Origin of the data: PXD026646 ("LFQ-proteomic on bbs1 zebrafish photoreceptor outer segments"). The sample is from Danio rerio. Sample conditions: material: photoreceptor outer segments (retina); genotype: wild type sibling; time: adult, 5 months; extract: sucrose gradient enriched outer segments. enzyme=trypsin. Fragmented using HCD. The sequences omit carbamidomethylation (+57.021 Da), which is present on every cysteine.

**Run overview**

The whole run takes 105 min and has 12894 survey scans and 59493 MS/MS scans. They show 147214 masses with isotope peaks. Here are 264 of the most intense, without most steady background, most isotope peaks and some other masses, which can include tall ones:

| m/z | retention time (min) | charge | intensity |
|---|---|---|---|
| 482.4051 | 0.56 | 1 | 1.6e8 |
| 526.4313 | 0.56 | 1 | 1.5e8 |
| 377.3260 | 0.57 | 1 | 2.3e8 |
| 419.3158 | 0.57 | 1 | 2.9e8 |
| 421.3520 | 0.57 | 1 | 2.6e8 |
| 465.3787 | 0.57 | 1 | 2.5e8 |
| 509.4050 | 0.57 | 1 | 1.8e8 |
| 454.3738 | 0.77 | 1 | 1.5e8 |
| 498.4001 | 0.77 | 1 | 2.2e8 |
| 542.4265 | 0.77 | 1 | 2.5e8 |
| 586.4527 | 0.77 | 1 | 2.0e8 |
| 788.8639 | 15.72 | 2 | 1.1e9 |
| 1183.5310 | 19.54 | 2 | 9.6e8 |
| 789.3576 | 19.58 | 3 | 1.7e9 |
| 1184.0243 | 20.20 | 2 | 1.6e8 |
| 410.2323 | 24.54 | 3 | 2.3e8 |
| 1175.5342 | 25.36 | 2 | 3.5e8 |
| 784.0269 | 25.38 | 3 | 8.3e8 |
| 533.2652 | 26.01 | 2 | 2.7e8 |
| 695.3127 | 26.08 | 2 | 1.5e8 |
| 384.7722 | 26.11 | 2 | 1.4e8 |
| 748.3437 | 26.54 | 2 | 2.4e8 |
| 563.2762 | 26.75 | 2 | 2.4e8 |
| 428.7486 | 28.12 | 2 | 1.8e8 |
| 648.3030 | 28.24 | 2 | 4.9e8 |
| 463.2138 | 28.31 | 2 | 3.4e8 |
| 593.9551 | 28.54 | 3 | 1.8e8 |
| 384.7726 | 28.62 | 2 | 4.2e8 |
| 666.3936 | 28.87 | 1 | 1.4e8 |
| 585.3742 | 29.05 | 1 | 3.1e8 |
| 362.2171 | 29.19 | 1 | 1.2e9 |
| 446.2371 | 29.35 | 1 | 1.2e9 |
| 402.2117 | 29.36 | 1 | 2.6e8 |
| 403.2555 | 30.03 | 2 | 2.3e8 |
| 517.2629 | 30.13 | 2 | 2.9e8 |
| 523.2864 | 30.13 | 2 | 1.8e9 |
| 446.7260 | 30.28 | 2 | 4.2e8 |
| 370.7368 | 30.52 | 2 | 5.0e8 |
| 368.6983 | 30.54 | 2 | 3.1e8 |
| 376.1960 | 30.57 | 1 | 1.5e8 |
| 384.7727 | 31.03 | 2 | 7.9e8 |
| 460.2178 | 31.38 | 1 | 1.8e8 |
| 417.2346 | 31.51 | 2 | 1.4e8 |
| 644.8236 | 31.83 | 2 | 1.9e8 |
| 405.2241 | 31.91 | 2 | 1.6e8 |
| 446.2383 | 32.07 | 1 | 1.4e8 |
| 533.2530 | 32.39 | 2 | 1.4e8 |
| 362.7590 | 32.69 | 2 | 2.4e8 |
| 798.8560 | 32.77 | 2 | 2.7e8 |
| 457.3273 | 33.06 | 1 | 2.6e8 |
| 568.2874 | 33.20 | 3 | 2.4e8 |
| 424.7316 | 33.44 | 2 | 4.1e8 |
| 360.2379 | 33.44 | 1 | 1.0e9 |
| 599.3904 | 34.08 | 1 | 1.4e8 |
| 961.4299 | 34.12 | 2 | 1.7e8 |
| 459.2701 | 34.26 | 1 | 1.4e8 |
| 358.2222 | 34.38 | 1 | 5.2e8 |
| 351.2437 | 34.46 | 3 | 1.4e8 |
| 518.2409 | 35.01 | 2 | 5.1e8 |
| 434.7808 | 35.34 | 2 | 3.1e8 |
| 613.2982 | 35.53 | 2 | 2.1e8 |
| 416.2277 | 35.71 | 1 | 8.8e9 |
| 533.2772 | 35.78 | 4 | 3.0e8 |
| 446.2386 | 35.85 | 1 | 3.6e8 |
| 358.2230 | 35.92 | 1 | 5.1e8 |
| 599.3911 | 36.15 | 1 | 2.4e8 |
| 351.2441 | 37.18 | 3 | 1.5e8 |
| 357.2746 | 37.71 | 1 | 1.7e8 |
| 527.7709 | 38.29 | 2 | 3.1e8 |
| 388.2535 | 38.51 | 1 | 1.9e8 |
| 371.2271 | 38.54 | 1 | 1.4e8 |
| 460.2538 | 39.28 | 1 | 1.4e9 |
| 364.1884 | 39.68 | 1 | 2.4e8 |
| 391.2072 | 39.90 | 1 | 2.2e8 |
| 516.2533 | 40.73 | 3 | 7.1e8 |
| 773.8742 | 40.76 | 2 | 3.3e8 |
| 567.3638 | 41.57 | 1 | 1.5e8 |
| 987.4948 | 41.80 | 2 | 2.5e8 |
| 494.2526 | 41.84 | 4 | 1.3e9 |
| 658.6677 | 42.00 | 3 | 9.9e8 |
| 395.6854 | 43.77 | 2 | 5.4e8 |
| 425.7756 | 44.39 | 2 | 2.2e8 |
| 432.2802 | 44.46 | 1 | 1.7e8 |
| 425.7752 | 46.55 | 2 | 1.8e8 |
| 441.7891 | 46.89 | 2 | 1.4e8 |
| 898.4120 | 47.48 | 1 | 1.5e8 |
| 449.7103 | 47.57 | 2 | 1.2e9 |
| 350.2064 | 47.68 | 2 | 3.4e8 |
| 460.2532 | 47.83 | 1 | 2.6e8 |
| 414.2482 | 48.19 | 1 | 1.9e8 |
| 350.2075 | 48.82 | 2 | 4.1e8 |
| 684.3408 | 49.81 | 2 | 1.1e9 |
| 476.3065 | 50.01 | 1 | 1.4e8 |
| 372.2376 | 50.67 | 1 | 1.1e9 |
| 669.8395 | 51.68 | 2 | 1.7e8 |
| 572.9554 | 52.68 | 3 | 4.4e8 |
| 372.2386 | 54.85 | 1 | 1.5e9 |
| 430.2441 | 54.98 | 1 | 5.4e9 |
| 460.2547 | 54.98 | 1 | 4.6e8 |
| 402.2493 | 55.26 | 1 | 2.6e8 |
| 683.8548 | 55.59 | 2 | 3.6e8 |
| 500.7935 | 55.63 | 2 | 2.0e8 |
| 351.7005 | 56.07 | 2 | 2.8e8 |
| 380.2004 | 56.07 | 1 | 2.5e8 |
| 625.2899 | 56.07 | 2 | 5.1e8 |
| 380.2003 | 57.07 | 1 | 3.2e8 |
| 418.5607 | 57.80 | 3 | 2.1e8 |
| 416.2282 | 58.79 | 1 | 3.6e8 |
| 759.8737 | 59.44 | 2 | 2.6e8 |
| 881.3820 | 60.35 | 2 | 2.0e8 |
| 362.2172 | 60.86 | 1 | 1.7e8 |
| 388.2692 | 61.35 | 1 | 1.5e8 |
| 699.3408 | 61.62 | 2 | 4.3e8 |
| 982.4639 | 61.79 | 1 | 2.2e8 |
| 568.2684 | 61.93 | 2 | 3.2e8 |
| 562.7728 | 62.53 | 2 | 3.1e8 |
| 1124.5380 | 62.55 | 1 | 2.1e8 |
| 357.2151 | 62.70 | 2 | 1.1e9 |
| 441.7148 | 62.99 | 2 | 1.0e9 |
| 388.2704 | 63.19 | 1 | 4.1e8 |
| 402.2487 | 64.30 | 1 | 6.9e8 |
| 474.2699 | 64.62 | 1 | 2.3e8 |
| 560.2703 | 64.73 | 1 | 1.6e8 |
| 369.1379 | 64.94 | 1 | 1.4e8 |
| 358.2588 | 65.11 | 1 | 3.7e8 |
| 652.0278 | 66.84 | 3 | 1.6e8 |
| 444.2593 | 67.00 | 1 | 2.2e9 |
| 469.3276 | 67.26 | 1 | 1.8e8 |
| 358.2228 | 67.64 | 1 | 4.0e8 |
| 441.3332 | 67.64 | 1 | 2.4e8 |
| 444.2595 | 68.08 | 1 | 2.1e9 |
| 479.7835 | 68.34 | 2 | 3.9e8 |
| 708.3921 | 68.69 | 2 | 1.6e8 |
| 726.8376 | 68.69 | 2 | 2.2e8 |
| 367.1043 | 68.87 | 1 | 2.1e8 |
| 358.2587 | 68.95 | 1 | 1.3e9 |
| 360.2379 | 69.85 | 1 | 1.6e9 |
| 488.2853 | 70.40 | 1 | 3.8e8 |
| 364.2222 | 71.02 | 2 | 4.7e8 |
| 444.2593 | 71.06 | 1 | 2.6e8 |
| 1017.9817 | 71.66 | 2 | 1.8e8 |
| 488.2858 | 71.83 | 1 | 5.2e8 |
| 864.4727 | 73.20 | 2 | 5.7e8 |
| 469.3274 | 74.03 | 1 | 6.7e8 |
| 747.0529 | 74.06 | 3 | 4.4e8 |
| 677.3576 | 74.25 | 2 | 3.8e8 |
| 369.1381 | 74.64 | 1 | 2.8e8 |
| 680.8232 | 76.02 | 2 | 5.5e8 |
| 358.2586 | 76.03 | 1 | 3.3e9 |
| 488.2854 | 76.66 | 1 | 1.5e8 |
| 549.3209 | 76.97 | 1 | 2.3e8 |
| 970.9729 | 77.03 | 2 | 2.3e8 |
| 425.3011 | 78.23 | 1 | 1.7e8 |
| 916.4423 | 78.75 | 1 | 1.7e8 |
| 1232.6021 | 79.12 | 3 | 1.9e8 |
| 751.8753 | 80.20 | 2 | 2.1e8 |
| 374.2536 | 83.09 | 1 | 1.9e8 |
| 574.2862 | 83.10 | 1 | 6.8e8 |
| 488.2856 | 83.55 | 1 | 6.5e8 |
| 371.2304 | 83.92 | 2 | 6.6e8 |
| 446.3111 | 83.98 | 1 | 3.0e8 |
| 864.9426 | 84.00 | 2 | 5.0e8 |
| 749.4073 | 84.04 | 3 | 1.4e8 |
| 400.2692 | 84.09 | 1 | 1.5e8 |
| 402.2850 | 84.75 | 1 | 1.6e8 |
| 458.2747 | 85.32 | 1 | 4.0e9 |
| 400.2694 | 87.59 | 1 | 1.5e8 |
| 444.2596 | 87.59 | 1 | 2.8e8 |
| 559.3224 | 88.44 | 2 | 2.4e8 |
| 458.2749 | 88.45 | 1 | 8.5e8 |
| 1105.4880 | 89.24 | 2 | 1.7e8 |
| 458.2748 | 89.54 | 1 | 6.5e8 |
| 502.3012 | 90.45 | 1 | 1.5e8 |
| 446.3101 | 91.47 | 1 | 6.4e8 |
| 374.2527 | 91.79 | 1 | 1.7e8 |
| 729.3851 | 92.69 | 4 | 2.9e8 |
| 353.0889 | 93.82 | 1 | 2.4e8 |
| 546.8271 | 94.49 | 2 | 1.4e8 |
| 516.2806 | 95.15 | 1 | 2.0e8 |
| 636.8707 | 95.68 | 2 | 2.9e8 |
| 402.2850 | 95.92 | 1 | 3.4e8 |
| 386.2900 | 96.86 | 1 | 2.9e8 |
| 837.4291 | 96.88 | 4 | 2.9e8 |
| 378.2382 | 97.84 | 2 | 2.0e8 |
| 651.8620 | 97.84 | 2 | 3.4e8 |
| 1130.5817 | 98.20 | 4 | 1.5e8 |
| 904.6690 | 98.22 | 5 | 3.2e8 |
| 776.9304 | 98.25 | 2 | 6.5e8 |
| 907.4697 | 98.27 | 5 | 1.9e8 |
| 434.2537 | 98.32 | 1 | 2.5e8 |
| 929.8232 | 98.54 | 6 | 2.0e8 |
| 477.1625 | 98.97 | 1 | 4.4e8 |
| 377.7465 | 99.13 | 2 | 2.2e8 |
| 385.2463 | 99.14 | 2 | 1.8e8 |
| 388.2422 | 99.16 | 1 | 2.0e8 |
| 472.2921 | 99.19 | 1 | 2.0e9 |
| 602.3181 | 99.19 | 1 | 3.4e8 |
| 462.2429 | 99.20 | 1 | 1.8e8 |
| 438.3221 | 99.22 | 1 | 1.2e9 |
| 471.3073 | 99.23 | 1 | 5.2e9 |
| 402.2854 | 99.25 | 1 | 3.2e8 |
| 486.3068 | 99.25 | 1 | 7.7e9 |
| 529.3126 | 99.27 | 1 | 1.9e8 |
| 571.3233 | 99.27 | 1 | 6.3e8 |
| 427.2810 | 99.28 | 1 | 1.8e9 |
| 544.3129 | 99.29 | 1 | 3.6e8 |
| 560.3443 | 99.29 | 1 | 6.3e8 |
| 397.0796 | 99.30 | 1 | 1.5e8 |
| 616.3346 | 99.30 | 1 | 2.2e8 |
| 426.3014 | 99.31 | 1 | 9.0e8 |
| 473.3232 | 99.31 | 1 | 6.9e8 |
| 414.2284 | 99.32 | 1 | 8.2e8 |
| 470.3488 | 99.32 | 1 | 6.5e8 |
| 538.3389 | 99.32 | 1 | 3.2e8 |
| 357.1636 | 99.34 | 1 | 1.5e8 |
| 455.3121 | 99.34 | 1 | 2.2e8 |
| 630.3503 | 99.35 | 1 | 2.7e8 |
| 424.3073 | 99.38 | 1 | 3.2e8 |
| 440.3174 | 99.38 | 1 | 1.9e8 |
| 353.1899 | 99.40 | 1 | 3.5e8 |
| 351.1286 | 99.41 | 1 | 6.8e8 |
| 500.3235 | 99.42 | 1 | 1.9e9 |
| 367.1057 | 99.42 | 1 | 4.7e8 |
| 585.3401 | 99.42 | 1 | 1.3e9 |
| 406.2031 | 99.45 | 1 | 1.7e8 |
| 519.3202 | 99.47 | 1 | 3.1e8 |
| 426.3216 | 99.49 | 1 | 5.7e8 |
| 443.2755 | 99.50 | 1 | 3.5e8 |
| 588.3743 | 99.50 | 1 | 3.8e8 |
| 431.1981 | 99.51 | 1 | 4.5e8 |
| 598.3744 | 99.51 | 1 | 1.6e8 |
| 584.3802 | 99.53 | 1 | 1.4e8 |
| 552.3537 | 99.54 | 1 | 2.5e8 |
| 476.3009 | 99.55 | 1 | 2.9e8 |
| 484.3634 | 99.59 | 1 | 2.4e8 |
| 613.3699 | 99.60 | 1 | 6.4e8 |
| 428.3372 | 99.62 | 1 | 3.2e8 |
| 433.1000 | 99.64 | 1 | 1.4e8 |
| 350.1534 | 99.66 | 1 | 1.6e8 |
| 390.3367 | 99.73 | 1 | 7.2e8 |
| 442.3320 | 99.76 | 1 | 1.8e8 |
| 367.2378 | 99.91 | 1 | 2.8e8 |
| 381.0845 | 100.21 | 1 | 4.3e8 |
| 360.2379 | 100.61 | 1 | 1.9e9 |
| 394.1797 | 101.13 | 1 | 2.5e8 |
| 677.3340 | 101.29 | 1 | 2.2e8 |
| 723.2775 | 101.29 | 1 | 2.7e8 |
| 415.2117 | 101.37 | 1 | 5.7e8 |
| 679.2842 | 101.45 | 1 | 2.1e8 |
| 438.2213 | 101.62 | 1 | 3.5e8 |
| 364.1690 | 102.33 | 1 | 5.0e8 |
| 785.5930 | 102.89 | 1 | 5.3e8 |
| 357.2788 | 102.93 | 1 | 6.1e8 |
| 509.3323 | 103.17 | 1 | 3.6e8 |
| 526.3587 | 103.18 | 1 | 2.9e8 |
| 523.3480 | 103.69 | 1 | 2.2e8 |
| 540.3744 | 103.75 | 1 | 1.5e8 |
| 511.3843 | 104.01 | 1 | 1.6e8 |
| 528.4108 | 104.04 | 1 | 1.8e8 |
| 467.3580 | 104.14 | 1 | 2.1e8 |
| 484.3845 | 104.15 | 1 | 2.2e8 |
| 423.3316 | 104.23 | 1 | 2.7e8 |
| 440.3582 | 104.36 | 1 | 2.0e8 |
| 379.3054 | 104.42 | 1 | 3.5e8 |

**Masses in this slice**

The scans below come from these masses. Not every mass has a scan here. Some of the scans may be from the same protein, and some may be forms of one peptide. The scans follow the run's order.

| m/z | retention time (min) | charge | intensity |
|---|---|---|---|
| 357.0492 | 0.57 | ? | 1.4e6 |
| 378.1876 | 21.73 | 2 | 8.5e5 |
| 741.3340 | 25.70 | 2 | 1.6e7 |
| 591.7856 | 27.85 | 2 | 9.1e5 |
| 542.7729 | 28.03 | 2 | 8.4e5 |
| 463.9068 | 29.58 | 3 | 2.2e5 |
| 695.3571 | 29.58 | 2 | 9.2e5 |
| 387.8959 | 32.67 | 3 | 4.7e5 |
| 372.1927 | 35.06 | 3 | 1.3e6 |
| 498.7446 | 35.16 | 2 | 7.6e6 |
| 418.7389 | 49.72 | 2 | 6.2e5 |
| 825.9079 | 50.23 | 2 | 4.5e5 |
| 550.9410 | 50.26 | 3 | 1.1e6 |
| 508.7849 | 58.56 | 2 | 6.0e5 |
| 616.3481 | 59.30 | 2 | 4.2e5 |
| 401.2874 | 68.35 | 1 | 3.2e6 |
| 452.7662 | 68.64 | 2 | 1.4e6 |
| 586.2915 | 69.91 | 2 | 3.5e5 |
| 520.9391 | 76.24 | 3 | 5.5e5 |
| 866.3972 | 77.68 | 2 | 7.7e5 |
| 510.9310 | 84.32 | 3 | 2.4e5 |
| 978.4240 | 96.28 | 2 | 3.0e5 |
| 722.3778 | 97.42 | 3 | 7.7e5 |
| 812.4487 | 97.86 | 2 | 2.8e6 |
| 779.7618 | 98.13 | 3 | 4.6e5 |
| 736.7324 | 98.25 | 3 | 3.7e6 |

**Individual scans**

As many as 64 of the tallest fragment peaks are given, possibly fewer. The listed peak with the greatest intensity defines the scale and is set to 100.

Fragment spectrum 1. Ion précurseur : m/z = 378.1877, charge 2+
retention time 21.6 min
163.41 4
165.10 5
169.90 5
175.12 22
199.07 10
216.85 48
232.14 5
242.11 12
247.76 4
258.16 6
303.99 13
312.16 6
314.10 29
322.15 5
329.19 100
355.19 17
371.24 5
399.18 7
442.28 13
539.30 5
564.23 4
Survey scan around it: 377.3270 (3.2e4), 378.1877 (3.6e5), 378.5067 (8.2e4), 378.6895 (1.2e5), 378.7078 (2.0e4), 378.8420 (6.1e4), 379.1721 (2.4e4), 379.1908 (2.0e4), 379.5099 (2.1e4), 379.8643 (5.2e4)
Proposed sequence: no peptide assigned

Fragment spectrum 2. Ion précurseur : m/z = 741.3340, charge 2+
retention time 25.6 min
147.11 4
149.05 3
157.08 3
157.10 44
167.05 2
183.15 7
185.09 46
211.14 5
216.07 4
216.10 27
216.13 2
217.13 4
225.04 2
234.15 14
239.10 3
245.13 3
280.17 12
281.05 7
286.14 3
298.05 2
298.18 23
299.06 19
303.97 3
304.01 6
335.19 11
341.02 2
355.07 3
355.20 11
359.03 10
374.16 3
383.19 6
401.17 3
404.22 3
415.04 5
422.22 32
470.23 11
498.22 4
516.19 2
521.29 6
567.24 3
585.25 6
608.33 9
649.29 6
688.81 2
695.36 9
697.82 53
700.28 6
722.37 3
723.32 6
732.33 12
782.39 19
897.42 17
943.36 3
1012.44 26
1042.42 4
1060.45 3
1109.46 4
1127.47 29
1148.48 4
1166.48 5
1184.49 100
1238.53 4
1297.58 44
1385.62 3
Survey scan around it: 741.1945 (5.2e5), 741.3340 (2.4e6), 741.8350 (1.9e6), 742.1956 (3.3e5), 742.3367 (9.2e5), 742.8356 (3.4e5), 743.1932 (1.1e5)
Proposed sequence: SPLGDDDSSSVSTSK, 75%
Assigned peaks:
147.11 4 "y1"
149.05 3 "unknown"
157.08 3 "unknown"
157.10 44 "a2"
167.05 2 "unknown"
183.15 7 "internal PL-28"
185.09 46 "b2"
211.14 5 "internal PL"
216.07 4 "unknown"
216.10 27 "unknown"
216.13 2 "y2-18"
217.13 4 "unknown"
225.04 2 "unknown"
234.15 14 "y2"
239.10 3 "unknown"
245.13 3 "unknown"
280.17 12 "b3-18"
281.05 7 "unknown"
286.14 3 "internal LGD"
298.05 2 "unknown"
298.18 23 "b3"
299.06 19 "unknown"
303.97 3 "unknown"
304.01 6 "unknown"
335.19 11 "y3"
341.02 2 "unknown"
355.07 3 "unknown"
355.20 11 "b4"
359.03 10 "unknown"
374.16 3 "unknown"
383.19 6 "y8-17^2"
401.17 3 "internal LGDD"
404.22 3 "y4-18"
415.04 5 "unknown"
422.22 32 "y4"
470.23 11 "b5"
498.22 4 "y10-17^2"
516.19 2 "unknown"
521.29 6 "y5"
567.24 3 "b6-18"
585.25 6 "b6"
608.33 9 "y6"
649.29 6 "y13^2"
688.81 2 "y14-18^2"
695.36 9 "y7"
697.82 53 "y14^2"
700.28 6 "b7"
722.37 3 "unknown"
723.32 6 "unknown"
732.33 12 "parent-18^2"
782.39 19 "y8"
897.42 17 "y9"
943.36 3 "b10-18"
1012.44 26 "y10"
1042.42 4 "unknown"
1060.45 3 "b11"
1109.46 4 "y11-18"
1127.47 29 "y11"
1148.48 4 "unknown"
1166.48 5 "y12-18"
1184.49 100 "y12"
1238.53 4 "unknown"
1297.58 44 "y13"
1385.62 3 "unknown"

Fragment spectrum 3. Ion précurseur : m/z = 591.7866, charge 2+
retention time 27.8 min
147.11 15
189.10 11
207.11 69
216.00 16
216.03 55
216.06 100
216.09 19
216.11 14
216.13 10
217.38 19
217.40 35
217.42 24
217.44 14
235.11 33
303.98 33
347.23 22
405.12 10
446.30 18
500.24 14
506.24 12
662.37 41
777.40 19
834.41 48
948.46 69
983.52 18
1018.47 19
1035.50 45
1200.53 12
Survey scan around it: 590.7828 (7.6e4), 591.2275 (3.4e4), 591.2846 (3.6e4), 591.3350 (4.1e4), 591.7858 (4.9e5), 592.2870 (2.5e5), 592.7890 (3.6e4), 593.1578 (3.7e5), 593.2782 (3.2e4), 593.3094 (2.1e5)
Proposed sequence: FSNGDSEVTVK, 99%
From: Sodium/potassium/calcium exchanger 3 (slc24a3, A0A8N7T746)
Assigned peaks:
147.11 15 "y1"
189.10 11 "unknown"
207.11 69 "a2"
216.00 16 "unknown"
216.03 55 "unknown"
216.06 100 "unknown"
216.09 19 "unknown"
216.11 14 "unknown"
216.13 10 "unknown"
217.38 19 "unknown"
217.40 35 "unknown"
217.42 24 "unknown"
217.44 14 "unknown"
235.11 33 "b2"
303.98 33 "unknown"
347.23 22 "y3"
405.12 10 "unknown"
446.30 18 "y4"
500.24 14 "unknown"
506.24 12 "unknown"
662.37 41 "y6"
777.40 19 "y7"
834.41 48 "y8"
948.46 69 "y9"
983.52 18 "unknown"
1018.47 19 "y10-17"
1035.50 45 "y10"
1200.53 12 "unknown"

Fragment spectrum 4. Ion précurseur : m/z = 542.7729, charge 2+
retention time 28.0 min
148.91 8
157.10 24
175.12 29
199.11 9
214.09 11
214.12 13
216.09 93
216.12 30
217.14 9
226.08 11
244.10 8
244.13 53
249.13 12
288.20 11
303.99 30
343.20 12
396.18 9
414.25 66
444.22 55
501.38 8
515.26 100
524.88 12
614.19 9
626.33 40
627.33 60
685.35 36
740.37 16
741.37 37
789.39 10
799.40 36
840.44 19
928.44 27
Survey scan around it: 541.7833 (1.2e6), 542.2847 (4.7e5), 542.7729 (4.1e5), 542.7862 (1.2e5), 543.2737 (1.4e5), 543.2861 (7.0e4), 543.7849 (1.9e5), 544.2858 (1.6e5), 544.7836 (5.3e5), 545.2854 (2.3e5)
Proposed sequence: GVENGLAGPDR, 99%
From: Sodium/potassium/calcium exchanger 3 (slc24a3, A0A8N7T746)
Assigned peaks:
148.91 8 "unknown"
157.10 24 "b2"
175.12 29 "y1"
199.11 9 "unknown"
214.09 11 "unknown"
214.12 13 "unknown"
216.09 93 "unknown"
216.12 30 "unknown"
217.14 9 "unknown"
226.08 11 "unknown"
244.10 8 "unknown"
244.13 53 "unknown"
249.13 12 "y5-18^2"
288.20 11 "unknown"
303.99 30 "unknown"
343.20 12 "unknown"
396.18 9 "unknown"
414.25 66 "unknown"
444.22 55 "y4"
501.38 8 "unknown"
515.26 100 "y5"
524.88 12 "unknown"
614.19 9 "unknown"
626.33 40 "unknown"
627.33 60 "unknown"
685.35 36 "y7"
740.37 16 "unknown"
741.37 37 "unknown"
789.39 10 "unknown"
799.40 36 "y8"
840.44 19 "unknown"
928.44 27 "y9"
Likely co-fragmented peptide: SGVVNPDPAAR (2+, m/z 541.78): b3 = 244.13 | b4 = 343.20 | y4 = 414.25 | y6 = 626.33 | y7 = 740.37

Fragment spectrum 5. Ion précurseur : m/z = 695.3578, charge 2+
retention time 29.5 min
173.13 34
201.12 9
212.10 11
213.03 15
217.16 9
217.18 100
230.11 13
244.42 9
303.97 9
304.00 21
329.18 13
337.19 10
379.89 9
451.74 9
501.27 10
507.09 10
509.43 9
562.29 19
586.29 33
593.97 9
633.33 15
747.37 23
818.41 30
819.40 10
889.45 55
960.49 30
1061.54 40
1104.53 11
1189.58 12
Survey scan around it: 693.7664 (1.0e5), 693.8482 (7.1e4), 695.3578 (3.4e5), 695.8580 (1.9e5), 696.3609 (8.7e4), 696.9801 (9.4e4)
Proposed sequence: TVQTAAANAASSAAR, 99%
From: Secretory carrier-associated membrane protein (scamp1, Q6P0B3)
Assigned peaks:
173.13 34 "a2"
201.12 9 "b2"
212.10 11 "internal QT-18"
213.03 15 "unknown"
217.16 9 "unknown"
217.18 100 "unknown"
230.11 13 "internal QT"
244.42 9 "unknown"
303.97 9 "unknown"
304.00 21 "unknown"
329.18 13 "b3"
337.19 10 "unknown"
379.89 9 "unknown"
451.74 9 "unknown"
501.27 10 "b5"
507.09 10 "unknown"
509.43 9 "unknown"
562.29 19 "y6"
586.29 33 "y13-18^2"
593.97 9 "unknown"
633.33 15 "y7"
747.37 23 "y8"
818.41 30 "y9"
819.40 10 "unknown"
889.45 55 "y10"
960.49 30 "y11"
1061.54 40 "y12"
1104.53 11 "unknown"
1189.58 12 "y13"

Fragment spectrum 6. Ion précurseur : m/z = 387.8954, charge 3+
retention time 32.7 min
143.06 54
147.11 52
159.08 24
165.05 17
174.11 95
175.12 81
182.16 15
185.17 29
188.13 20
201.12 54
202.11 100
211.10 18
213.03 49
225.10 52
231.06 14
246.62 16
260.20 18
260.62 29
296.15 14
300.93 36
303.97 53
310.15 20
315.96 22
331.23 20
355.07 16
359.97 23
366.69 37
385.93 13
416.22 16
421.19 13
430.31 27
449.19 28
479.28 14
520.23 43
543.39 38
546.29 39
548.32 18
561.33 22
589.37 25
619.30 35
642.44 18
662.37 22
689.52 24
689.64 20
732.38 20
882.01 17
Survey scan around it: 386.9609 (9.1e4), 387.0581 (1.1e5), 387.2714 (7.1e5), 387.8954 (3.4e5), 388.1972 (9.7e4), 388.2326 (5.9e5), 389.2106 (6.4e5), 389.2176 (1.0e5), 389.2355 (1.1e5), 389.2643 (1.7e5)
Proposed sequence: SHSHAVLVALK, 99%
From: Proteasome subunit alpha type (psma1, Q6DGX8)
Assigned peaks:
143.06 54 "unknown"
147.11 52 "y1"
159.08 24 "unknown"
165.05 17 "unknown"
174.11 95 "unknown"
175.12 81 "unknown"
182.16 15 "unknown"
185.17 29 "unknown"
188.13 20 "unknown"
201.12 54 "unknown"
202.11 100 "unknown"
211.10 18 "unknown"
213.03 49 "unknown"
225.10 52 "b2"
231.06 14 "unknown"
246.62 16 "unknown"
260.20 18 "y2"
260.62 29 "b5^2"
296.15 14 "unknown"
300.93 36 "unknown"
303.97 53 "unknown"
310.15 20 "b6^2"
315.96 22 "unknown"
331.23 20 "y3"
355.07 16 "unknown"
359.97 23 "unknown"
366.69 37 "b7^2"
385.93 13 "unknown"
416.22 16 "b8^2"
421.19 13 "unknown"
430.31 27 "y4"
449.19 28 "b4"
479.28 14 "unknown"
520.23 43 "b5"
543.39 38 "y5"
546.29 39 "unknown"
548.32 18 "unknown"
561.33 22 "unknown"
589.37 25 "unknown"
619.30 35 "b6"
642.44 18 "unknown"
662.37 22 "unknown"
689.52 24 "unknown"
689.64 20 "unknown"
732.38 20 "b7"
882.01 17 "unknown"

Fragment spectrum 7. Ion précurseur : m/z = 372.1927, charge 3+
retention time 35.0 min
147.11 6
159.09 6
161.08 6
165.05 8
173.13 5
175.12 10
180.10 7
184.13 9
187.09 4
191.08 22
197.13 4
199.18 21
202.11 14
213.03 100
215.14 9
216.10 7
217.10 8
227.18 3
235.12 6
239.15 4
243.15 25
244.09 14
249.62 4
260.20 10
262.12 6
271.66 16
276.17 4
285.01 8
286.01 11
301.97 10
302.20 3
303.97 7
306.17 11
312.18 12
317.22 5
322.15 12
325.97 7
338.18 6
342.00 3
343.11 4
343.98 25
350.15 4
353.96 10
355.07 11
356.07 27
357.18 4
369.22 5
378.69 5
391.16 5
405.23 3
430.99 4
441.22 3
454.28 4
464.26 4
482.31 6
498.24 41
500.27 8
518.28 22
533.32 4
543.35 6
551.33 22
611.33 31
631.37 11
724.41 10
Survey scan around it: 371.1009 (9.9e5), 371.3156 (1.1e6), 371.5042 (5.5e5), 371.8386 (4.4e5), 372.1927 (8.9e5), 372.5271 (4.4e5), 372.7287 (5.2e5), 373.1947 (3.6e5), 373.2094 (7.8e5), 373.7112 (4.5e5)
Proposed sequence: FNEILGEHR, 99%
From: 5-demethoxyubiquinone hydroxylase, mitochondrial (coq7, A2RV27)
Assigned peaks:
147.11 6 "unknown"
159.09 6 "unknown"
161.08 6 "unknown"
165.05 8 "unknown"
173.13 5 "unknown"
175.12 10 "y1"
180.10 7 "unknown"
184.13 9 "unknown"
187.09 4 "unknown"
191.08 22 "unknown"
197.13 4 "unknown"
199.18 21 "unknown"
202.11 14 "unknown"
213.03 100 "unknown"
215.14 9 "unknown"
216.10 7 "unknown"
217.10 8 "unknown"
227.18 3 "unknown"
235.12 6 "unknown"
239.15 4 "unknown"
243.15 25 "unknown"
244.09 14 "unknown"
249.62 4 "y4^2"
260.20 10 "unknown"
262.12 6 "b2"
271.66 16 "unknown"
276.17 4 "unknown"
285.01 8 "unknown"
286.01 11 "unknown"
301.97 10 "unknown"
302.20 3 "unknown"
303.97 7 "unknown"
306.17 11 "y5^2"
312.18 12 "y2"
317.22 5 "unknown"
322.15 12 "unknown"
325.97 7 "unknown"
338.18 6 "unknown"
342.00 3 "unknown"
343.11 4 "unknown"
343.98 25 "unknown"
350.15 4 "unknown"
353.96 10 "unknown"
355.07 11 "unknown"
356.07 27 "unknown"
357.18 4 "unknown"
369.22 5 "unknown"
378.69 5 "unknown"
391.16 5 "b3"
405.23 3 "unknown"
430.99 4 "unknown"
441.22 3 "y3"
454.28 4 "unknown"
464.26 4 "unknown"
482.31 6 "unknown"
498.24 41 "y4"
500.27 8 "unknown"
518.28 22 "unknown"
533.32 4 "unknown"
543.35 6 "unknown"
551.33 22 "unknown"
611.33 31 "y5"
631.37 11 "unknown"
724.41 10 "y6"

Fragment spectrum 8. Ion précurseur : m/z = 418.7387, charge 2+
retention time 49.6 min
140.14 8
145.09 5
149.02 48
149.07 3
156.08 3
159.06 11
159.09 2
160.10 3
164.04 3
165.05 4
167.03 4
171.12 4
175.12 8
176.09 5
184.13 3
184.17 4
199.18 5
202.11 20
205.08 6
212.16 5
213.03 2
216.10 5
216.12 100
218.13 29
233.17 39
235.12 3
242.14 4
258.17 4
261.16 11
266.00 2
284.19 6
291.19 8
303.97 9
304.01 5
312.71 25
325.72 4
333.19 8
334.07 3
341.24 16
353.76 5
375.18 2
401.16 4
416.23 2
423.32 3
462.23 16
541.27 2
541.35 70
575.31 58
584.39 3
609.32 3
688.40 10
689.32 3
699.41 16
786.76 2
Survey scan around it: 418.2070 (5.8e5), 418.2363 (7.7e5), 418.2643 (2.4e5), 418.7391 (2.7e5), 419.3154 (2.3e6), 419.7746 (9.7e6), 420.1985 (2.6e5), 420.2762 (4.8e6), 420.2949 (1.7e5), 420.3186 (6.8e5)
Proposed sequence: FLLESAR as its M+1 isotope, 98%
From: Synaptic vesicle glycoprotein 2Ba (sv2ba, A2RV23)
Assigned peaks:
140.14 8 "unknown"
145.09 5 "unknown"
149.02 48 "unknown"
149.07 3 "unknown"
156.08 3 "unknown"
159.06 11 "unknown"
159.09 2 "unknown"
160.10 3 "unknown"
164.04 3 "unknown"
165.05 4 "unknown"
167.03 4 "unknown"
171.12 4 "unknown"
175.12 8 "y1"
176.09 5 "unknown"
184.13 3 "unknown"
184.17 4 "unknown"
199.18 5 "unknown"
202.11 20 "unknown"
205.08 6 "unknown"
212.16 5 "unknown"
213.03 2 "unknown"
216.10 5 "unknown"
216.12 100 "unknown"
218.13 29 "unknown"
233.17 39 "a2"
235.12 3 "unknown"
242.14 4 "unknown"
258.17 4 "unknown"
261.16 11 "b2"
266.00 2 "unknown"
284.19 6 "unknown"
291.19 8 "unknown"
303.97 9 "unknown"
304.01 5 "unknown"
312.71 25 "unknown"
325.72 4 "unknown"
333.19 8 "y3"
334.07 3 "unknown"
341.24 16 "unknown"
353.76 5 "unknown"
375.18 2 "unknown"
401.16 4 "unknown"
416.23 2 "unknown"
423.32 3 "unknown"
462.23 16 "y4"
541.27 2 "unknown"
541.35 70 "unknown"
575.31 58 "y5"
584.39 3 "unknown"
609.32 3 "unknown"
688.40 10 "y6"
689.32 3 "unknown"
699.41 16 "unknown"
786.76 2 "unknown"

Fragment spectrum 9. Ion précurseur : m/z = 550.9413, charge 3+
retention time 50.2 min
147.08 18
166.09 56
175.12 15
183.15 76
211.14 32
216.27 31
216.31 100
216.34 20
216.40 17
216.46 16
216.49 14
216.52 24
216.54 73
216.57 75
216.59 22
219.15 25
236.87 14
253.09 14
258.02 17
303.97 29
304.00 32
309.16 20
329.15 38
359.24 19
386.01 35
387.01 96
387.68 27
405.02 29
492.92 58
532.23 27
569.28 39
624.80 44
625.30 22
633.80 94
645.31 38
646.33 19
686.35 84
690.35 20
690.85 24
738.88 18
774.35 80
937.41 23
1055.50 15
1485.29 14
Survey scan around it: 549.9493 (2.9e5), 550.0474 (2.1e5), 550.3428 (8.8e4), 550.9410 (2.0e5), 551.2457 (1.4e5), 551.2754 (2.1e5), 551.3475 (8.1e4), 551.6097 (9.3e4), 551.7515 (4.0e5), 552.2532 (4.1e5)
Proposed sequence: SSPIEGLSGHPDDIAR, 90%
From: Plasma membrane calcium-transporting ATPase 4 isoform X1 (atp2b1b, A0AC58IVH3)
Assigned peaks:
147.08 18 "a2"
166.09 56 "unknown"
175.12 15 "y1"
183.15 76 "unknown"
211.14 32 "unknown"
216.27 31 "unknown"
216.31 100 "unknown"
216.34 20 "unknown"
216.40 17 "unknown"
216.46 16 "unknown"
216.49 14 "unknown"
216.52 24 "unknown"
216.54 73 "unknown"
216.57 75 "unknown"
216.59 22 "unknown"
219.15 25 "unknown"
236.87 14 "unknown"
253.09 14 "unknown"
258.02 17 "unknown"
303.97 29 "unknown"
304.00 32 "unknown"
309.16 20 "unknown"
329.15 38 "unknown"
359.24 19 "y3"
386.01 35 "unknown"
387.01 96 "unknown"
387.68 27 "unknown"
405.02 29 "unknown"
492.92 58 "y14^3"
532.23 27 "unknown"
569.28 39 "y11^2"
624.80 44 "y12-18^2"
625.30 22 "y12-17^2"
633.80 94 "y12^2"
645.31 38 "unknown"
646.33 19 "unknown"
686.35 84 "y6"
690.35 20 "y13^2"
690.85 24 "y13^2 iso1"
738.88 18 "y14^2"
774.35 80 "unknown"
937.41 23 "unknown"
1055.50 15 "unknown"
1485.29 14 "unknown"

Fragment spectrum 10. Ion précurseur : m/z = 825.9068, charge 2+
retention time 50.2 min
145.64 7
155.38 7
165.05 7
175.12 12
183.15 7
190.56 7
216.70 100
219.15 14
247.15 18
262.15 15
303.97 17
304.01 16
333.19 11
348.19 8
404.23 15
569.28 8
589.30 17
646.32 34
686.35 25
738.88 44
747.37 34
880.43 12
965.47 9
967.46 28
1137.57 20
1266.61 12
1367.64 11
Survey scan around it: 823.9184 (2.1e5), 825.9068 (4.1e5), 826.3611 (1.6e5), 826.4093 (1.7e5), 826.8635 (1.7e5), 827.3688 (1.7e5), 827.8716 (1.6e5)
Same neutral mass as scan 9, in a different charge state and at about the same time. The peaks in common include that scan's y1, y6, y11^2 and y14^2.
Proposed sequence: SSPIEGLSGHPDDIAR, 99%
From: Plasma membrane calcium-transporting ATPase 4 isoform X1 (atp2b1b, A0AC58IVH3)
Assigned peaks:
145.64 7 "unknown"
155.38 7 "unknown"
165.05 7 "unknown"
175.12 12 "y1"
183.15 7 "unknown"
190.56 7 "unknown"
216.70 100 "unknown"
219.15 14 "unknown"
247.15 18 "unknown"
262.15 15 "unknown"
303.97 17 "unknown"
304.01 16 "unknown"
333.19 11 "unknown"
348.19 8 "unknown"
404.23 15 "unknown"
569.28 8 "y11^2"
589.30 17 "y5"
646.32 34 "unknown"
686.35 25 "y6"
738.88 44 "y14^2"
747.37 34 "unknown"
880.43 12 "y8"
965.47 9 "b10"
967.46 28 "y9"
1137.57 20 "y11"
1266.61 12 "y12"
1367.64 11 "unknown"

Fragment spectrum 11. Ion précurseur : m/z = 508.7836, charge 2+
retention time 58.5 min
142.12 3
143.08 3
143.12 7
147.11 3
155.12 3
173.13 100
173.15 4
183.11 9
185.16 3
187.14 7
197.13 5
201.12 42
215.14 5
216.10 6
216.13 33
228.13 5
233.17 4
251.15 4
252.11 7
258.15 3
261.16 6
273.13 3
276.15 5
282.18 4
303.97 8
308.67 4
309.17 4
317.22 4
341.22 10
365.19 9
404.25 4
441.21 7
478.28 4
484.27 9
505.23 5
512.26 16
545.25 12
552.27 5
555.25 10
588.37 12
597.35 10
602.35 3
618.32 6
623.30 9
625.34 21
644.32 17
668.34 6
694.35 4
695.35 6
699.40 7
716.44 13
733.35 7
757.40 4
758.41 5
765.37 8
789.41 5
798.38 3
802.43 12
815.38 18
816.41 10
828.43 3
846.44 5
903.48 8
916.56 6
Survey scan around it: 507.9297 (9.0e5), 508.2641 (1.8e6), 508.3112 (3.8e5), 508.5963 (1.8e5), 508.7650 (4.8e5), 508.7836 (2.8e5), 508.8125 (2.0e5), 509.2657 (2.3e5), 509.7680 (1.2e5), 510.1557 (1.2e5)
Proposed sequence: LTAEDLLNK, 90%
From: AP2-associated protein kinase 1 isoform X1 (aak1b, A0AC58GNB5)
Assigned peaks:
142.12 3 "unknown"
143.08 3 "unknown"
143.12 7 "unknown"
147.11 3 "y1"
155.12 3 "unknown"
173.13 100 "unknown"
173.15 4 "unknown"
183.11 9 "unknown"
185.16 3 "unknown"
187.14 7 "a2"
197.13 5 "b2-18"
201.12 42 "unknown"
215.14 5 "b2"
216.10 6 "unknown"
216.13 33 "unknown"
228.13 5 "unknown"
233.17 4 "unknown"
251.15 4 "unknown"
252.11 7 "unknown"
258.15 3 "unknown"
261.16 6 "y2"
273.13 3 "unknown"
276.15 5 "unknown"
282.18 4 "unknown"
303.97 8 "unknown"
308.67 4 "unknown"
309.17 4 "unknown"
317.22 4 "unknown"
341.22 10 "unknown"
365.19 9 "unknown"
404.25 4 "unknown"
441.21 7 "unknown"
478.28 4 "unknown"
484.27 9 "unknown"
505.23 5 "unknown"
512.26 16 "unknown"
545.25 12 "unknown"
552.27 5 "unknown"
555.25 10 "unknown"
588.37 12 "unknown"
597.35 10 "unknown"
602.35 3 "y5"
618.32 6 "unknown"
623.30 9 "unknown"
625.34 21 "unknown"
644.32 17 "unknown"
668.34 6 "unknown"
694.35 4 "unknown"
695.35 6 "unknown"
699.40 7 "unknown"
716.44 13 "unknown"
733.35 7 "unknown"
757.40 4 "unknown"
758.41 5 "unknown"
765.37 8 "unknown"
789.41 5 "unknown"
798.38 3 "unknown"
802.43 12 "y7"
815.38 18 "unknown"
816.41 10 "unknown"
828.43 3 "unknown"
846.44 5 "unknown"
903.48 8 "y8"
916.56 6 "unknown"
Likely co-fragmented peptide: VTVQALSGLK (2+, m/z 508.31): b2 = 201.12 | y3 = 317.22 | y4 = 404.25 | y6 = 588.37 | y7 = 716.44

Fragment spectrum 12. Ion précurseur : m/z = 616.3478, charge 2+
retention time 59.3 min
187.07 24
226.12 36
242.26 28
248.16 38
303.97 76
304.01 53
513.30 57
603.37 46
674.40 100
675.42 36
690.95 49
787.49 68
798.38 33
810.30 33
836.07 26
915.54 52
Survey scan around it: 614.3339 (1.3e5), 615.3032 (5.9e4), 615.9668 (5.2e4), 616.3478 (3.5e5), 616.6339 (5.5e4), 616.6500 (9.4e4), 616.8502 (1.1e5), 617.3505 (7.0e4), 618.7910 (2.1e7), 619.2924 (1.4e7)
Proposed sequence: TSQQIAELITK, 98%
From: Large ribosomal subunit protein mL43 (mrpl43, Q6DH43)
Assigned peaks:
187.07 24 "unknown"
226.12 36 "unknown"
242.26 28 "unknown"
248.16 38 "y2"
303.97 76 "unknown"
304.01 53 "unknown"
513.30 57 "y9-18^2"
603.37 46 "y5"
674.40 100 "y6"
675.42 36 "unknown"
690.95 49 "unknown"
787.49 68 "y7"
798.38 33 "unknown"
810.30 33 "unknown"
836.07 26 "unknown"
915.54 52 "y8"

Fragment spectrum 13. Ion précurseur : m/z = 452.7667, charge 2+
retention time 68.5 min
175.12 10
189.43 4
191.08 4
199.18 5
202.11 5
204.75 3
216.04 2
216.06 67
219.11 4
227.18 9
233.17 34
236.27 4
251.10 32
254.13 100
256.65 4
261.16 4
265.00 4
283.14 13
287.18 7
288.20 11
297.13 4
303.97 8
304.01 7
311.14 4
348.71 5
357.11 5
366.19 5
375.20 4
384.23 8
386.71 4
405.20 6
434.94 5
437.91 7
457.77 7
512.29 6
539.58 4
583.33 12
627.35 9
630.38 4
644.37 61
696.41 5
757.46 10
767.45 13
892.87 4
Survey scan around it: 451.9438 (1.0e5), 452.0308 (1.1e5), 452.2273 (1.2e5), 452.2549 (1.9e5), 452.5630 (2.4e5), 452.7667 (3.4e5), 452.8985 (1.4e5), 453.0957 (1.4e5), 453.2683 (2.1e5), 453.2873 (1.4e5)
Proposed sequence: FINIEIR, 70%
From: Synaptic vesicle glycoprotein 2Ba (sv2ba, A2RV23), if the peptide is right
Assigned peaks:
175.12 10 "y1"
189.43 4 "unknown"
191.08 4 "unknown"
199.18 5 "unknown"
202.11 5 "unknown"
204.75 3 "unknown"
216.04 2 "unknown"
216.06 67 "unknown"
219.11 4 "unknown"
227.18 9 "unknown"
233.17 34 "a2"
236.27 4 "unknown"
251.10 32 "unknown"
254.13 100 "unknown"
256.65 4 "unknown"
261.16 4 "b2"
265.00 4 "unknown"
283.14 13 "unknown"
287.18 7 "unknown"
288.20 11 "y2"
297.13 4 "unknown"
303.97 8 "unknown"
304.01 7 "unknown"
311.14 4 "unknown"
348.71 5 "unknown"
357.11 5 "unknown"
366.19 5 "unknown"
375.20 4 "b3"
384.23 8 "unknown"
386.71 4 "unknown"
405.20 6 "unknown"
434.94 5 "unknown"
437.91 7 "unknown"
457.77 7 "unknown"
512.29 6 "unknown"
539.58 4 "unknown"
583.33 12 "unknown"
627.35 9 "y5-17"
630.38 4 "unknown"
644.37 61 "y5"
696.41 5 "unknown"
757.46 10 "y6"
767.45 13 "unknown"
892.87 4 "unknown"

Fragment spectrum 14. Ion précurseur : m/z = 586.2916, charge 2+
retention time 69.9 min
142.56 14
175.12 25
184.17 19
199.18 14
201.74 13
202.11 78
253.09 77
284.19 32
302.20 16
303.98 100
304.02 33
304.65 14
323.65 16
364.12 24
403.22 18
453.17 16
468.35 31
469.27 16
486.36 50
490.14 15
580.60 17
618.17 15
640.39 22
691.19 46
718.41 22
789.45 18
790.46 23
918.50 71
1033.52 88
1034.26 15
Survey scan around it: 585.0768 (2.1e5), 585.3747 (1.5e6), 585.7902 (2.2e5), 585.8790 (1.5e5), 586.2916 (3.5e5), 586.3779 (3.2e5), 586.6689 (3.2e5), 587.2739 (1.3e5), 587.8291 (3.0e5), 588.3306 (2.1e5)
Proposed sequence: HDEAWMILR as its M+1 isotope, 99%
From: Synaptic vesicle glycoprotein 2Ba (sv2ba, A2RV23)
Assigned peaks:
142.56 14 "unknown"
175.12 25 "y1"
184.17 19 "unknown"
199.18 14 "unknown"
201.74 13 "unknown"
202.11 78 "unknown"
253.09 77 "b2"
284.19 32 "unknown"
302.20 16 "unknown"
303.98 100 "unknown"
304.02 33 "unknown"
304.65 14 "unknown"
323.65 16 "unknown"
364.12 24 "b3-18"
403.22 18 "unknown"
453.17 16 "b4"
468.35 31 "unknown"
469.27 16 "unknown"
486.36 50 "unknown"
490.14 15 "unknown"
580.60 17 "unknown"
618.17 15 "unknown"
640.39 22 "unknown"
691.19 46 "unknown"
718.41 22 "y5"
789.45 18 "y6"
790.46 23 "unknown"
918.50 71 "y7"
1033.52 88 "y8"
1034.26 15 "unknown"

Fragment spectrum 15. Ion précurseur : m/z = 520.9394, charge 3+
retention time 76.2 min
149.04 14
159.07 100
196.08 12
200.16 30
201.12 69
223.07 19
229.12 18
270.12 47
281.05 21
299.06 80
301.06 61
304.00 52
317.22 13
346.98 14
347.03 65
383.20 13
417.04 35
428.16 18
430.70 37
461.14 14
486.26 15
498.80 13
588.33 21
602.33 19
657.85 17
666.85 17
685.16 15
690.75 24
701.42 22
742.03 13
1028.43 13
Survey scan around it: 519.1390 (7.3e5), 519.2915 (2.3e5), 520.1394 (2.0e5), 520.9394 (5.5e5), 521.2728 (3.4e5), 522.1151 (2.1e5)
Proposed sequence: DLEHDLHLAAELGK, 90%
From: Cerebellar degeneration-related protein 2 (cdr2a, E7FC97)
Assigned peaks:
149.04 14 "unknown"
159.07 100 "unknown"
196.08 12 "unknown"
200.16 30 "unknown"
201.12 69 "a2"
223.07 19 "unknown"
229.12 18 "b2"
270.12 47 "unknown"
281.05 21 "unknown"
299.06 80 "unknown"
301.06 61 "unknown"
304.00 52 "unknown"
317.22 13 "y3"
346.98 14 "unknown"
347.03 65 "unknown"
383.20 13 "unknown"
417.04 35 "unknown"
428.16 18 "unknown"
430.70 37 "b7^2"
461.14 14 "unknown"
486.26 15 "unknown"
498.80 13 "unknown"
588.33 21 "y6"
602.33 19 "y11^2"
657.85 17 "y12-18^2"
666.85 17 "y12^2"
685.16 15 "unknown"
690.75 24 "unknown"
701.42 22 "y7"
742.03 13 "unknown"
1028.43 13 "unknown"

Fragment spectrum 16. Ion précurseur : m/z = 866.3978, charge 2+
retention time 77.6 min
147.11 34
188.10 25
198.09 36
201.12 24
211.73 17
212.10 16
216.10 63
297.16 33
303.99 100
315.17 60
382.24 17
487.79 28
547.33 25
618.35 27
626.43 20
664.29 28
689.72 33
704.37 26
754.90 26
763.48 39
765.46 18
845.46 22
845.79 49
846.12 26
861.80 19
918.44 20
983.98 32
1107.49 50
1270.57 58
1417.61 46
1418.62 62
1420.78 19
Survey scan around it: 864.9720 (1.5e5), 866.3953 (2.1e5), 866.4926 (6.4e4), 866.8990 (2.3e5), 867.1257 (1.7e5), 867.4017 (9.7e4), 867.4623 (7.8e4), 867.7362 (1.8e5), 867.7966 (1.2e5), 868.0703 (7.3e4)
Proposed sequence: NTVFYNTDLWEDSK, 90%
From: Synaptic vesicle glycoprotein 2Ba (sv2ba, A2RV23)
Assigned peaks:
147.11 34 "y1"
188.10 25 "a2"
198.09 36 "b2-18"
201.12 24 "unknown"
211.73 17 "unknown"
212.10 16 "unknown"
216.10 63 "b2"
297.16 33 "b3-18"
303.99 100 "unknown"
315.17 60 "b3"
382.24 17 "unknown"
487.79 28 "unknown"
547.33 25 "unknown"
618.35 27 "unknown"
626.43 20 "unknown"
664.29 28 "y5"
689.72 33 "unknown"
704.37 26 "unknown"
754.90 26 "unknown"
763.48 39 "unknown"
765.46 18 "unknown"
845.46 22 "unknown"
845.79 49 "unknown"
846.12 26 "unknown"
861.80 19 "unknown"
918.44 20 "unknown"
983.98 32 "unknown"
1107.49 50 "y9"
1270.57 58 "y10"
1417.61 46 "unknown"
1418.62 62 "unknown"
1420.78 19 "unknown"

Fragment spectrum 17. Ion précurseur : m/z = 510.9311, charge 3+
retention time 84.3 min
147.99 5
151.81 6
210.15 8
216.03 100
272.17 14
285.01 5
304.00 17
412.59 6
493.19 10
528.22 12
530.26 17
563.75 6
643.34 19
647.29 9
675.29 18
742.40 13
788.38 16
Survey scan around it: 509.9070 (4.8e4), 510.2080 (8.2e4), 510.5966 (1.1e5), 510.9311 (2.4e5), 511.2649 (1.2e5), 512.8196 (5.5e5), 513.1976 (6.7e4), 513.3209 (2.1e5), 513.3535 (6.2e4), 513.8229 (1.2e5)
Proposed sequence: HENFFIVLEEPR as its M+1 isotope, 99%
From: Sodium/calcium exchanger 2b isoform X1 (slc8a2b, A0A8M3AIS0)
Assigned peaks:
147.99 5 "unknown"
151.81 6 "unknown"
210.15 8 "unknown"
216.03 100 "unknown"
272.17 14 "y2"
285.01 5 "unknown"
304.00 17 "unknown"
412.59 6 "unknown"
493.19 10 "unknown"
528.22 12 "b4"
530.26 17 "y4"
563.75 6 "unknown"
643.34 19 "y5"
647.29 9 "a5"
675.29 18 "b5"
742.40 13 "y6"
788.38 16 "b6"

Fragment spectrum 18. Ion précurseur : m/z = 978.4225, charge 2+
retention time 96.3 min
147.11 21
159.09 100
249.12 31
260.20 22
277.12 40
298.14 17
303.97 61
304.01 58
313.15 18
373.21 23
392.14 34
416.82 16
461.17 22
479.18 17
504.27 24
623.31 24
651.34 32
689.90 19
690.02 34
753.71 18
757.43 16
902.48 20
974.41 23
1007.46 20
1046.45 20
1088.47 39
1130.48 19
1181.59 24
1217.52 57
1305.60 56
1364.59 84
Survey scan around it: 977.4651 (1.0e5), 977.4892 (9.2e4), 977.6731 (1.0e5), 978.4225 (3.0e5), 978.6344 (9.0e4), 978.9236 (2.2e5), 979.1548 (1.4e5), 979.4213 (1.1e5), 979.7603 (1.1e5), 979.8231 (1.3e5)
Proposed sequence: FEDSLFENCYFEDIK, 99%
From: Synaptic vesicle glycoprotein 2Ba (sv2ba, A2RV23)
Assigned peaks:
147.11 21 "y1"
159.09 100 "unknown"
249.12 31 "a2"
260.20 22 "y2"
277.12 40 "b2"
298.14 17 "unknown"
303.97 61 "unknown"
304.01 58 "unknown"
313.15 18 "unknown"
373.21 23 "unknown"
392.14 34 "b3"
416.82 16 "unknown"
461.17 22 "b4-18"
479.18 17 "b4"
504.27 24 "y4"
623.31 24 "unknown"
651.34 32 "y5"
689.90 19 "unknown"
690.02 34 "unknown"
753.71 18 "unknown"
757.43 16 "unknown"
902.48 20 "unknown"
974.41 23 "y7"
1007.46 20 "unknown"
1046.45 20 "unknown"
1088.47 39 "y8"
1130.48 19 "unknown"
1181.59 24 "unknown"
1217.52 57 "y9"
1305.60 56 "unknown"
1364.59 84 "y10"

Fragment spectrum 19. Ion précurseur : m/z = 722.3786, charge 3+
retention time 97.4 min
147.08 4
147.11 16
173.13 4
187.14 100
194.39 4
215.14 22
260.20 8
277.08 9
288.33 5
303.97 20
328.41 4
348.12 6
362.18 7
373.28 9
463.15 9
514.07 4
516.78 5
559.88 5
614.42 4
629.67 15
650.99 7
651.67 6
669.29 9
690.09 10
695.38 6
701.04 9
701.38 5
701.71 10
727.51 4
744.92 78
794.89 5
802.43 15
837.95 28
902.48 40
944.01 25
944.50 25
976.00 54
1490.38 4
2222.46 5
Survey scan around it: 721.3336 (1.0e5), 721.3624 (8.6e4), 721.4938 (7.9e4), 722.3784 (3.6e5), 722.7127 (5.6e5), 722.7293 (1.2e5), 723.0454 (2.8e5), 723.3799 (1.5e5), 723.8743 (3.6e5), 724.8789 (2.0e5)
Proposed sequence: TLM[Oxidation]EADPDRYTELLQLIK, 99%
From: 5-demethoxyubiquinone hydroxylase, mitochondrial (coq7, A2RV27)
Assigned peaks:
147.08 4 "unknown"
147.11 16 "y1"
173.13 4 "unknown"
187.14 100 "y3^2"
194.39 4 "unknown"
215.14 22 "b2"
260.20 8 "y2"
277.08 9 "internal M[Oxidation]E"
288.33 5 "unknown"
303.97 20 "unknown"
328.41 4 "unknown"
348.12 6 "internal M[Oxidation]EA"
362.18 7 "b3"
373.28 9 "y3"
463.15 9 "internal M[Oxidation]EAD"
514.07 4 "unknown"
516.78 5 "unknown"
559.88 5 "unknown"
614.42 4 "y5"
629.67 15 "unknown"
650.99 7 "unknown"
651.67 6 "unknown"
669.29 9 "unknown"
690.09 10 "unknown"
695.38 6 "unknown"
701.04 9 "unknown"
701.38 5 "unknown"
701.71 10 "unknown"
727.51 4 "y6"
744.92 78 "y12^2"
794.89 5 "unknown"
802.43 15 "y13^2"
837.95 28 "y14^2"
902.48 40 "y15^2"
944.01 25 "unknown"
944.50 25 "unknown"
976.00 54 "y16^2"
1490.38 4 "unknown"
2222.46 5 "unknown"

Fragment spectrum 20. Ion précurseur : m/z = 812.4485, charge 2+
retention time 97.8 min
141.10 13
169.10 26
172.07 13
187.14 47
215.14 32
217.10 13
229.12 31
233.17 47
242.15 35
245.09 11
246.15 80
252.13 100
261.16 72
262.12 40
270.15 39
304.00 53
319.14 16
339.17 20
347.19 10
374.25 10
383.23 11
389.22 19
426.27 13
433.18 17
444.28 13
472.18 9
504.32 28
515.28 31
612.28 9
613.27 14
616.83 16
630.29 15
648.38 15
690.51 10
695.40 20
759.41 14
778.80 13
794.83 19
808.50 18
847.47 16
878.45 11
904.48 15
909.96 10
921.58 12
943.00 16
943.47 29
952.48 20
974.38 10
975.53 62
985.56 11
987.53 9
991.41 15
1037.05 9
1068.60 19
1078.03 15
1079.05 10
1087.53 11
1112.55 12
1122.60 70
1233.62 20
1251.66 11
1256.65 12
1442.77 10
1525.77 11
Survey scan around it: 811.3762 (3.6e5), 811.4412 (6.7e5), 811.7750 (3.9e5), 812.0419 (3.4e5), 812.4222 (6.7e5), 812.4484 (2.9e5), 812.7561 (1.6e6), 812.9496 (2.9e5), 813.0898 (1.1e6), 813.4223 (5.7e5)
Proposed sequence: unknown

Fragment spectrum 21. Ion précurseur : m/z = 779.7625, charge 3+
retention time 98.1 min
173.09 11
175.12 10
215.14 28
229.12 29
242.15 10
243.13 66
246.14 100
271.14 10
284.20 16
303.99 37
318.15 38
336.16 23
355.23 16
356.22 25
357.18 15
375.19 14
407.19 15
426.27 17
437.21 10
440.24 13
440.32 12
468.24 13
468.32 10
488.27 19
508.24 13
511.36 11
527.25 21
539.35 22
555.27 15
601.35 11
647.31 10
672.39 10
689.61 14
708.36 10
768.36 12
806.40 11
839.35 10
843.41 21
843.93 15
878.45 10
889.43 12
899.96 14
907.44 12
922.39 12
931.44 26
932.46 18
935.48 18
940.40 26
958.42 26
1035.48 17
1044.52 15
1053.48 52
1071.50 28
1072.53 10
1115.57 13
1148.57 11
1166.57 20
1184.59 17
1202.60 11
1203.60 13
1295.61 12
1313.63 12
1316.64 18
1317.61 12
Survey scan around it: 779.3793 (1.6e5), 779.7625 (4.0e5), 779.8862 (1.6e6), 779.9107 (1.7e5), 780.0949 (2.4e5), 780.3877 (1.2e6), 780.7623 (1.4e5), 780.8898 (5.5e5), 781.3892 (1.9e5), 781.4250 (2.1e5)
Proposed sequence: LGLALAIGGGVVNSALYNVDAGHR, 99%
From: Prohibitin 1 isoform X1 (phb, A0AC58IDC6)
Assigned peaks:
173.09 11 "unknown"
175.12 10 "y1"
215.14 28 "unknown"
229.12 29 "unknown"
242.15 10 "internal GLA"
243.13 66 "unknown"
246.14 100 "unknown"
271.14 10 "internal GGGV"
284.20 16 "b3"
303.99 37 "unknown"
318.15 38 "unknown"
336.16 23 "unknown"
355.23 16 "b4"
356.22 25 "unknown"
357.18 15 "unknown"
375.19 14 "unknown"
407.19 15 "unknown"
426.27 17 "unknown"
437.21 10 "unknown"
440.24 13 "y4"
440.32 12 "a5"
468.24 13 "unknown"
468.32 10 "b5"
488.27 19 "unknown"
508.24 13 "unknown"
511.36 11 "a6"
527.25 21 "unknown"
539.35 22 "b6"
555.27 15 "y5"
601.35 11 "unknown"
647.31 10 "unknown"
672.39 10 "unknown"
689.61 14 "unknown"
708.36 10 "y13^2"
768.36 12 "unknown"
806.40 11 "y16-17^2"
839.35 10 "unknown"
843.41 21 "y17^2"
843.93 15 "unknown"
878.45 10 "unknown"
889.43 12 "unknown"
899.96 14 "y18^2"
907.44 12 "unknown"
922.39 12 "unknown"
931.44 26 "y8"
932.46 18 "unknown"
935.48 18 "y19^2"
940.40 26 "unknown"
958.42 26 "unknown"
1035.48 17 "unknown"
1044.52 15 "y9"
1053.48 52 "unknown"
1071.50 28 "unknown"
1072.53 10 "unknown"
1115.57 13 "y10"
1148.57 11 "unknown"
1166.57 20 "unknown"
1184.59 17 "y11-18"
1202.60 11 "y11"
1203.60 13 "y11 iso1"
1295.61 12 "unknown"
1313.63 12 "unknown"
1316.64 18 "y12"
1317.61 12 "unknown"

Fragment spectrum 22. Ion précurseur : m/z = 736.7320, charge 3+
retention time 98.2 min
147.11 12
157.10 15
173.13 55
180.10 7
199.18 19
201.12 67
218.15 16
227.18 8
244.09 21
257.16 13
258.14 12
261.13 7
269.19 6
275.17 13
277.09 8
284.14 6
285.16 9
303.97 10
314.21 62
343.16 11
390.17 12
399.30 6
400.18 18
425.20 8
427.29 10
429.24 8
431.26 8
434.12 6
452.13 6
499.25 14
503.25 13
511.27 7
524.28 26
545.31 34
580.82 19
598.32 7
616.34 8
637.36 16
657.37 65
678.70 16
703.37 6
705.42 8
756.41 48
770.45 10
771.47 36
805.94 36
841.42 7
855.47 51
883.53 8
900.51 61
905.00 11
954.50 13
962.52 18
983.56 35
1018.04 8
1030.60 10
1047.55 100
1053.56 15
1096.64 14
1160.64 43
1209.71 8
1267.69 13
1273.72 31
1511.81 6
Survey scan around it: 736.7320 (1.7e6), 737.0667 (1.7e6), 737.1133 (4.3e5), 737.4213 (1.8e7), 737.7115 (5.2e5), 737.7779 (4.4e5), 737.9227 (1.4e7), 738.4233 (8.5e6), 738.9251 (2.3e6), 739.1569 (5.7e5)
Proposed sequence: GVQDVVVGEGTHFLIPWVQK, 99%
From: Prohibitin 1 isoform X1 (phb, A0AC58IDC6)
Assigned peaks:
147.11 12 "y1"
157.10 15 "b2"
173.13 55 "unknown"
180.10 7 "unknown"
199.18 19 "unknown"
201.12 67 "unknown"
218.15 16 "unknown"
227.18 8 "unknown"
244.09 21 "internal GEG"
257.16 13 "a3"
258.14 12 "y2-17"
261.13 7 "unknown"
269.19 6 "unknown"
275.17 13 "y2"
277.09 8 "unknown"
284.14 6 "unknown"
285.16 9 "b3"
303.97 10 "unknown"
314.21 62 "unknown"
343.16 11 "internal VQD"
390.17 12 "unknown"
399.30 6 "unknown"
400.18 18 "b4"
425.20 8 "unknown"
427.29 10 "unknown"
429.24 8 "unknown"
431.26 8 "unknown"
434.12 6 "unknown"
452.13 6 "unknown"
499.25 14 "b5"
503.25 13 "unknown"
511.27 7 "internal PWVQ"
524.28 26 "unknown"
545.31 34 "unknown"
580.82 19 "unknown"
598.32 7 "b6"
616.34 8 "unknown"
637.36 16 "unknown"
657.37 65 "y5"
678.70 16 "unknown"
703.37 6 "unknown"
705.42 8 "unknown"
756.41 48 "y13^2"
770.45 10 "y6"
771.47 36 "unknown"
805.94 36 "y14^2"
841.42 7 "unknown"
855.47 51 "y15^2"
883.53 8 "y7"
900.51 61 "unknown"
905.00 11 "y16^2"
954.50 13 "unknown"
962.52 18 "y17^2"
983.56 35 "unknown"
1018.04 8 "y18-17^2"
1030.60 10 "y8"
1047.55 100 "unknown"
1053.56 15 "unknown"
1096.64 14 "unknown"
1160.64 43 "unknown"
1209.71 8 "unknown"
1267.69 13 "unknown"
1273.72 31 "unknown"
1511.81 6 "y13"

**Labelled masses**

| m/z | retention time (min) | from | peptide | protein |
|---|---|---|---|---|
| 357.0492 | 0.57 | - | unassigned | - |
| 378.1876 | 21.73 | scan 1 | unassigned | - |
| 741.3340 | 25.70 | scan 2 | SPLGDDDSSSVSTSK (uncertain) | - |
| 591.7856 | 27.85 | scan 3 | FSNGDSEVTVK | slc24a3 |
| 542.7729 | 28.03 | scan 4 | GVENGLAGPDR | slc24a3 |
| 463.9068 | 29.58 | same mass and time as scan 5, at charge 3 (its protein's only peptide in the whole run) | TVQTAAANAASSAAR | scamp1 (rests on one peptide) |
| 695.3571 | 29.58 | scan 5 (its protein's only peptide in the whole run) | TVQTAAANAASSAAR | scamp1 (rests on one peptide) |
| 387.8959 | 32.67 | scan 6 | SHSHAVLVALK | psma1 |
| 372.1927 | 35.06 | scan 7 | FNEILGEHR | coq7 |
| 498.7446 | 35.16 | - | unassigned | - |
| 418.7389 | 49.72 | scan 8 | FLLESAR as its M+1 isotope | sv2ba |
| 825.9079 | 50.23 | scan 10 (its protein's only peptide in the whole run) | SSPIEGLSGHPDDIAR | atp2b1b (rests on one peptide) |
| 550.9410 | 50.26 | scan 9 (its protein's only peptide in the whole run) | SSPIEGLSGHPDDIAR | atp2b1b (rests on one peptide) |
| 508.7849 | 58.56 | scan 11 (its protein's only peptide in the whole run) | LTAEDLLNK | aak1b (rests on one peptide) |
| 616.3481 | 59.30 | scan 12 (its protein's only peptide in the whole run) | TSQQIAELITK | mrpl43 (rests on one peptide) |
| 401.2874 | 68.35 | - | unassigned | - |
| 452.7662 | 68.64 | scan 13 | FINIEIR (uncertain) | sv2ba, if the peptide is right |
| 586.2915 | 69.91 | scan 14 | HDEAWMILR as its M+1 isotope | sv2ba |
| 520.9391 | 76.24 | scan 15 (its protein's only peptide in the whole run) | DLEHDLHLAAELGK | cdr2a (rests on one peptide) |
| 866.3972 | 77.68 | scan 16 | NTVFYNTDLWEDSK | sv2ba |
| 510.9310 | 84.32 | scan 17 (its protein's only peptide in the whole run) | HENFFIVLEEPR as its M+1 isotope | slc8a2b (rests on one peptide) |
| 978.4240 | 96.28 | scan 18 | FEDSLFENCYFEDIK | sv2ba |
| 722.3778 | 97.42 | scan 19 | TLM[Oxidation]EADPDRYTELLQLIK | coq7 |
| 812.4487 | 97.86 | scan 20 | unassigned | - |
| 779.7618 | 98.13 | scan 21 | LGLALAIGGGVVNSALYNVDAGHR | phb |
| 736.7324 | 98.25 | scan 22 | GVQDVVVGEGTHFLIPWVQK | phb |

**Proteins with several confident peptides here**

- Scans 3 and 4: 2 peptides of Sodium/potassium/calcium exchanger 3 (slc24a3, A0A8N7T746). These scans cover residues 376-386 and 392-402 of its 660 residues.
- Scans 7 and 19: 2 peptides of 5-demethoxyubiquinone hydroxylase, mitochondrial (coq7, A2RV27). These scans cover residues 103-111 and 161-178 of its 223 residues.
- Scans 8, 14, 16 and 18: 4 peptides of Synaptic vesicle glycoprotein 2Ba (sv2ba, A2RV23). These scans cover residues 307-322, 474-488 and 501-514 of its 689 residues. Scan 13 may belong here too.
- Scans 21 and 22: 2 peptides of Prohibitin 1 isoform X1 (phb, A0AC58IDC6). These scans cover residues 11-34 and 43-62 of its 271 residues.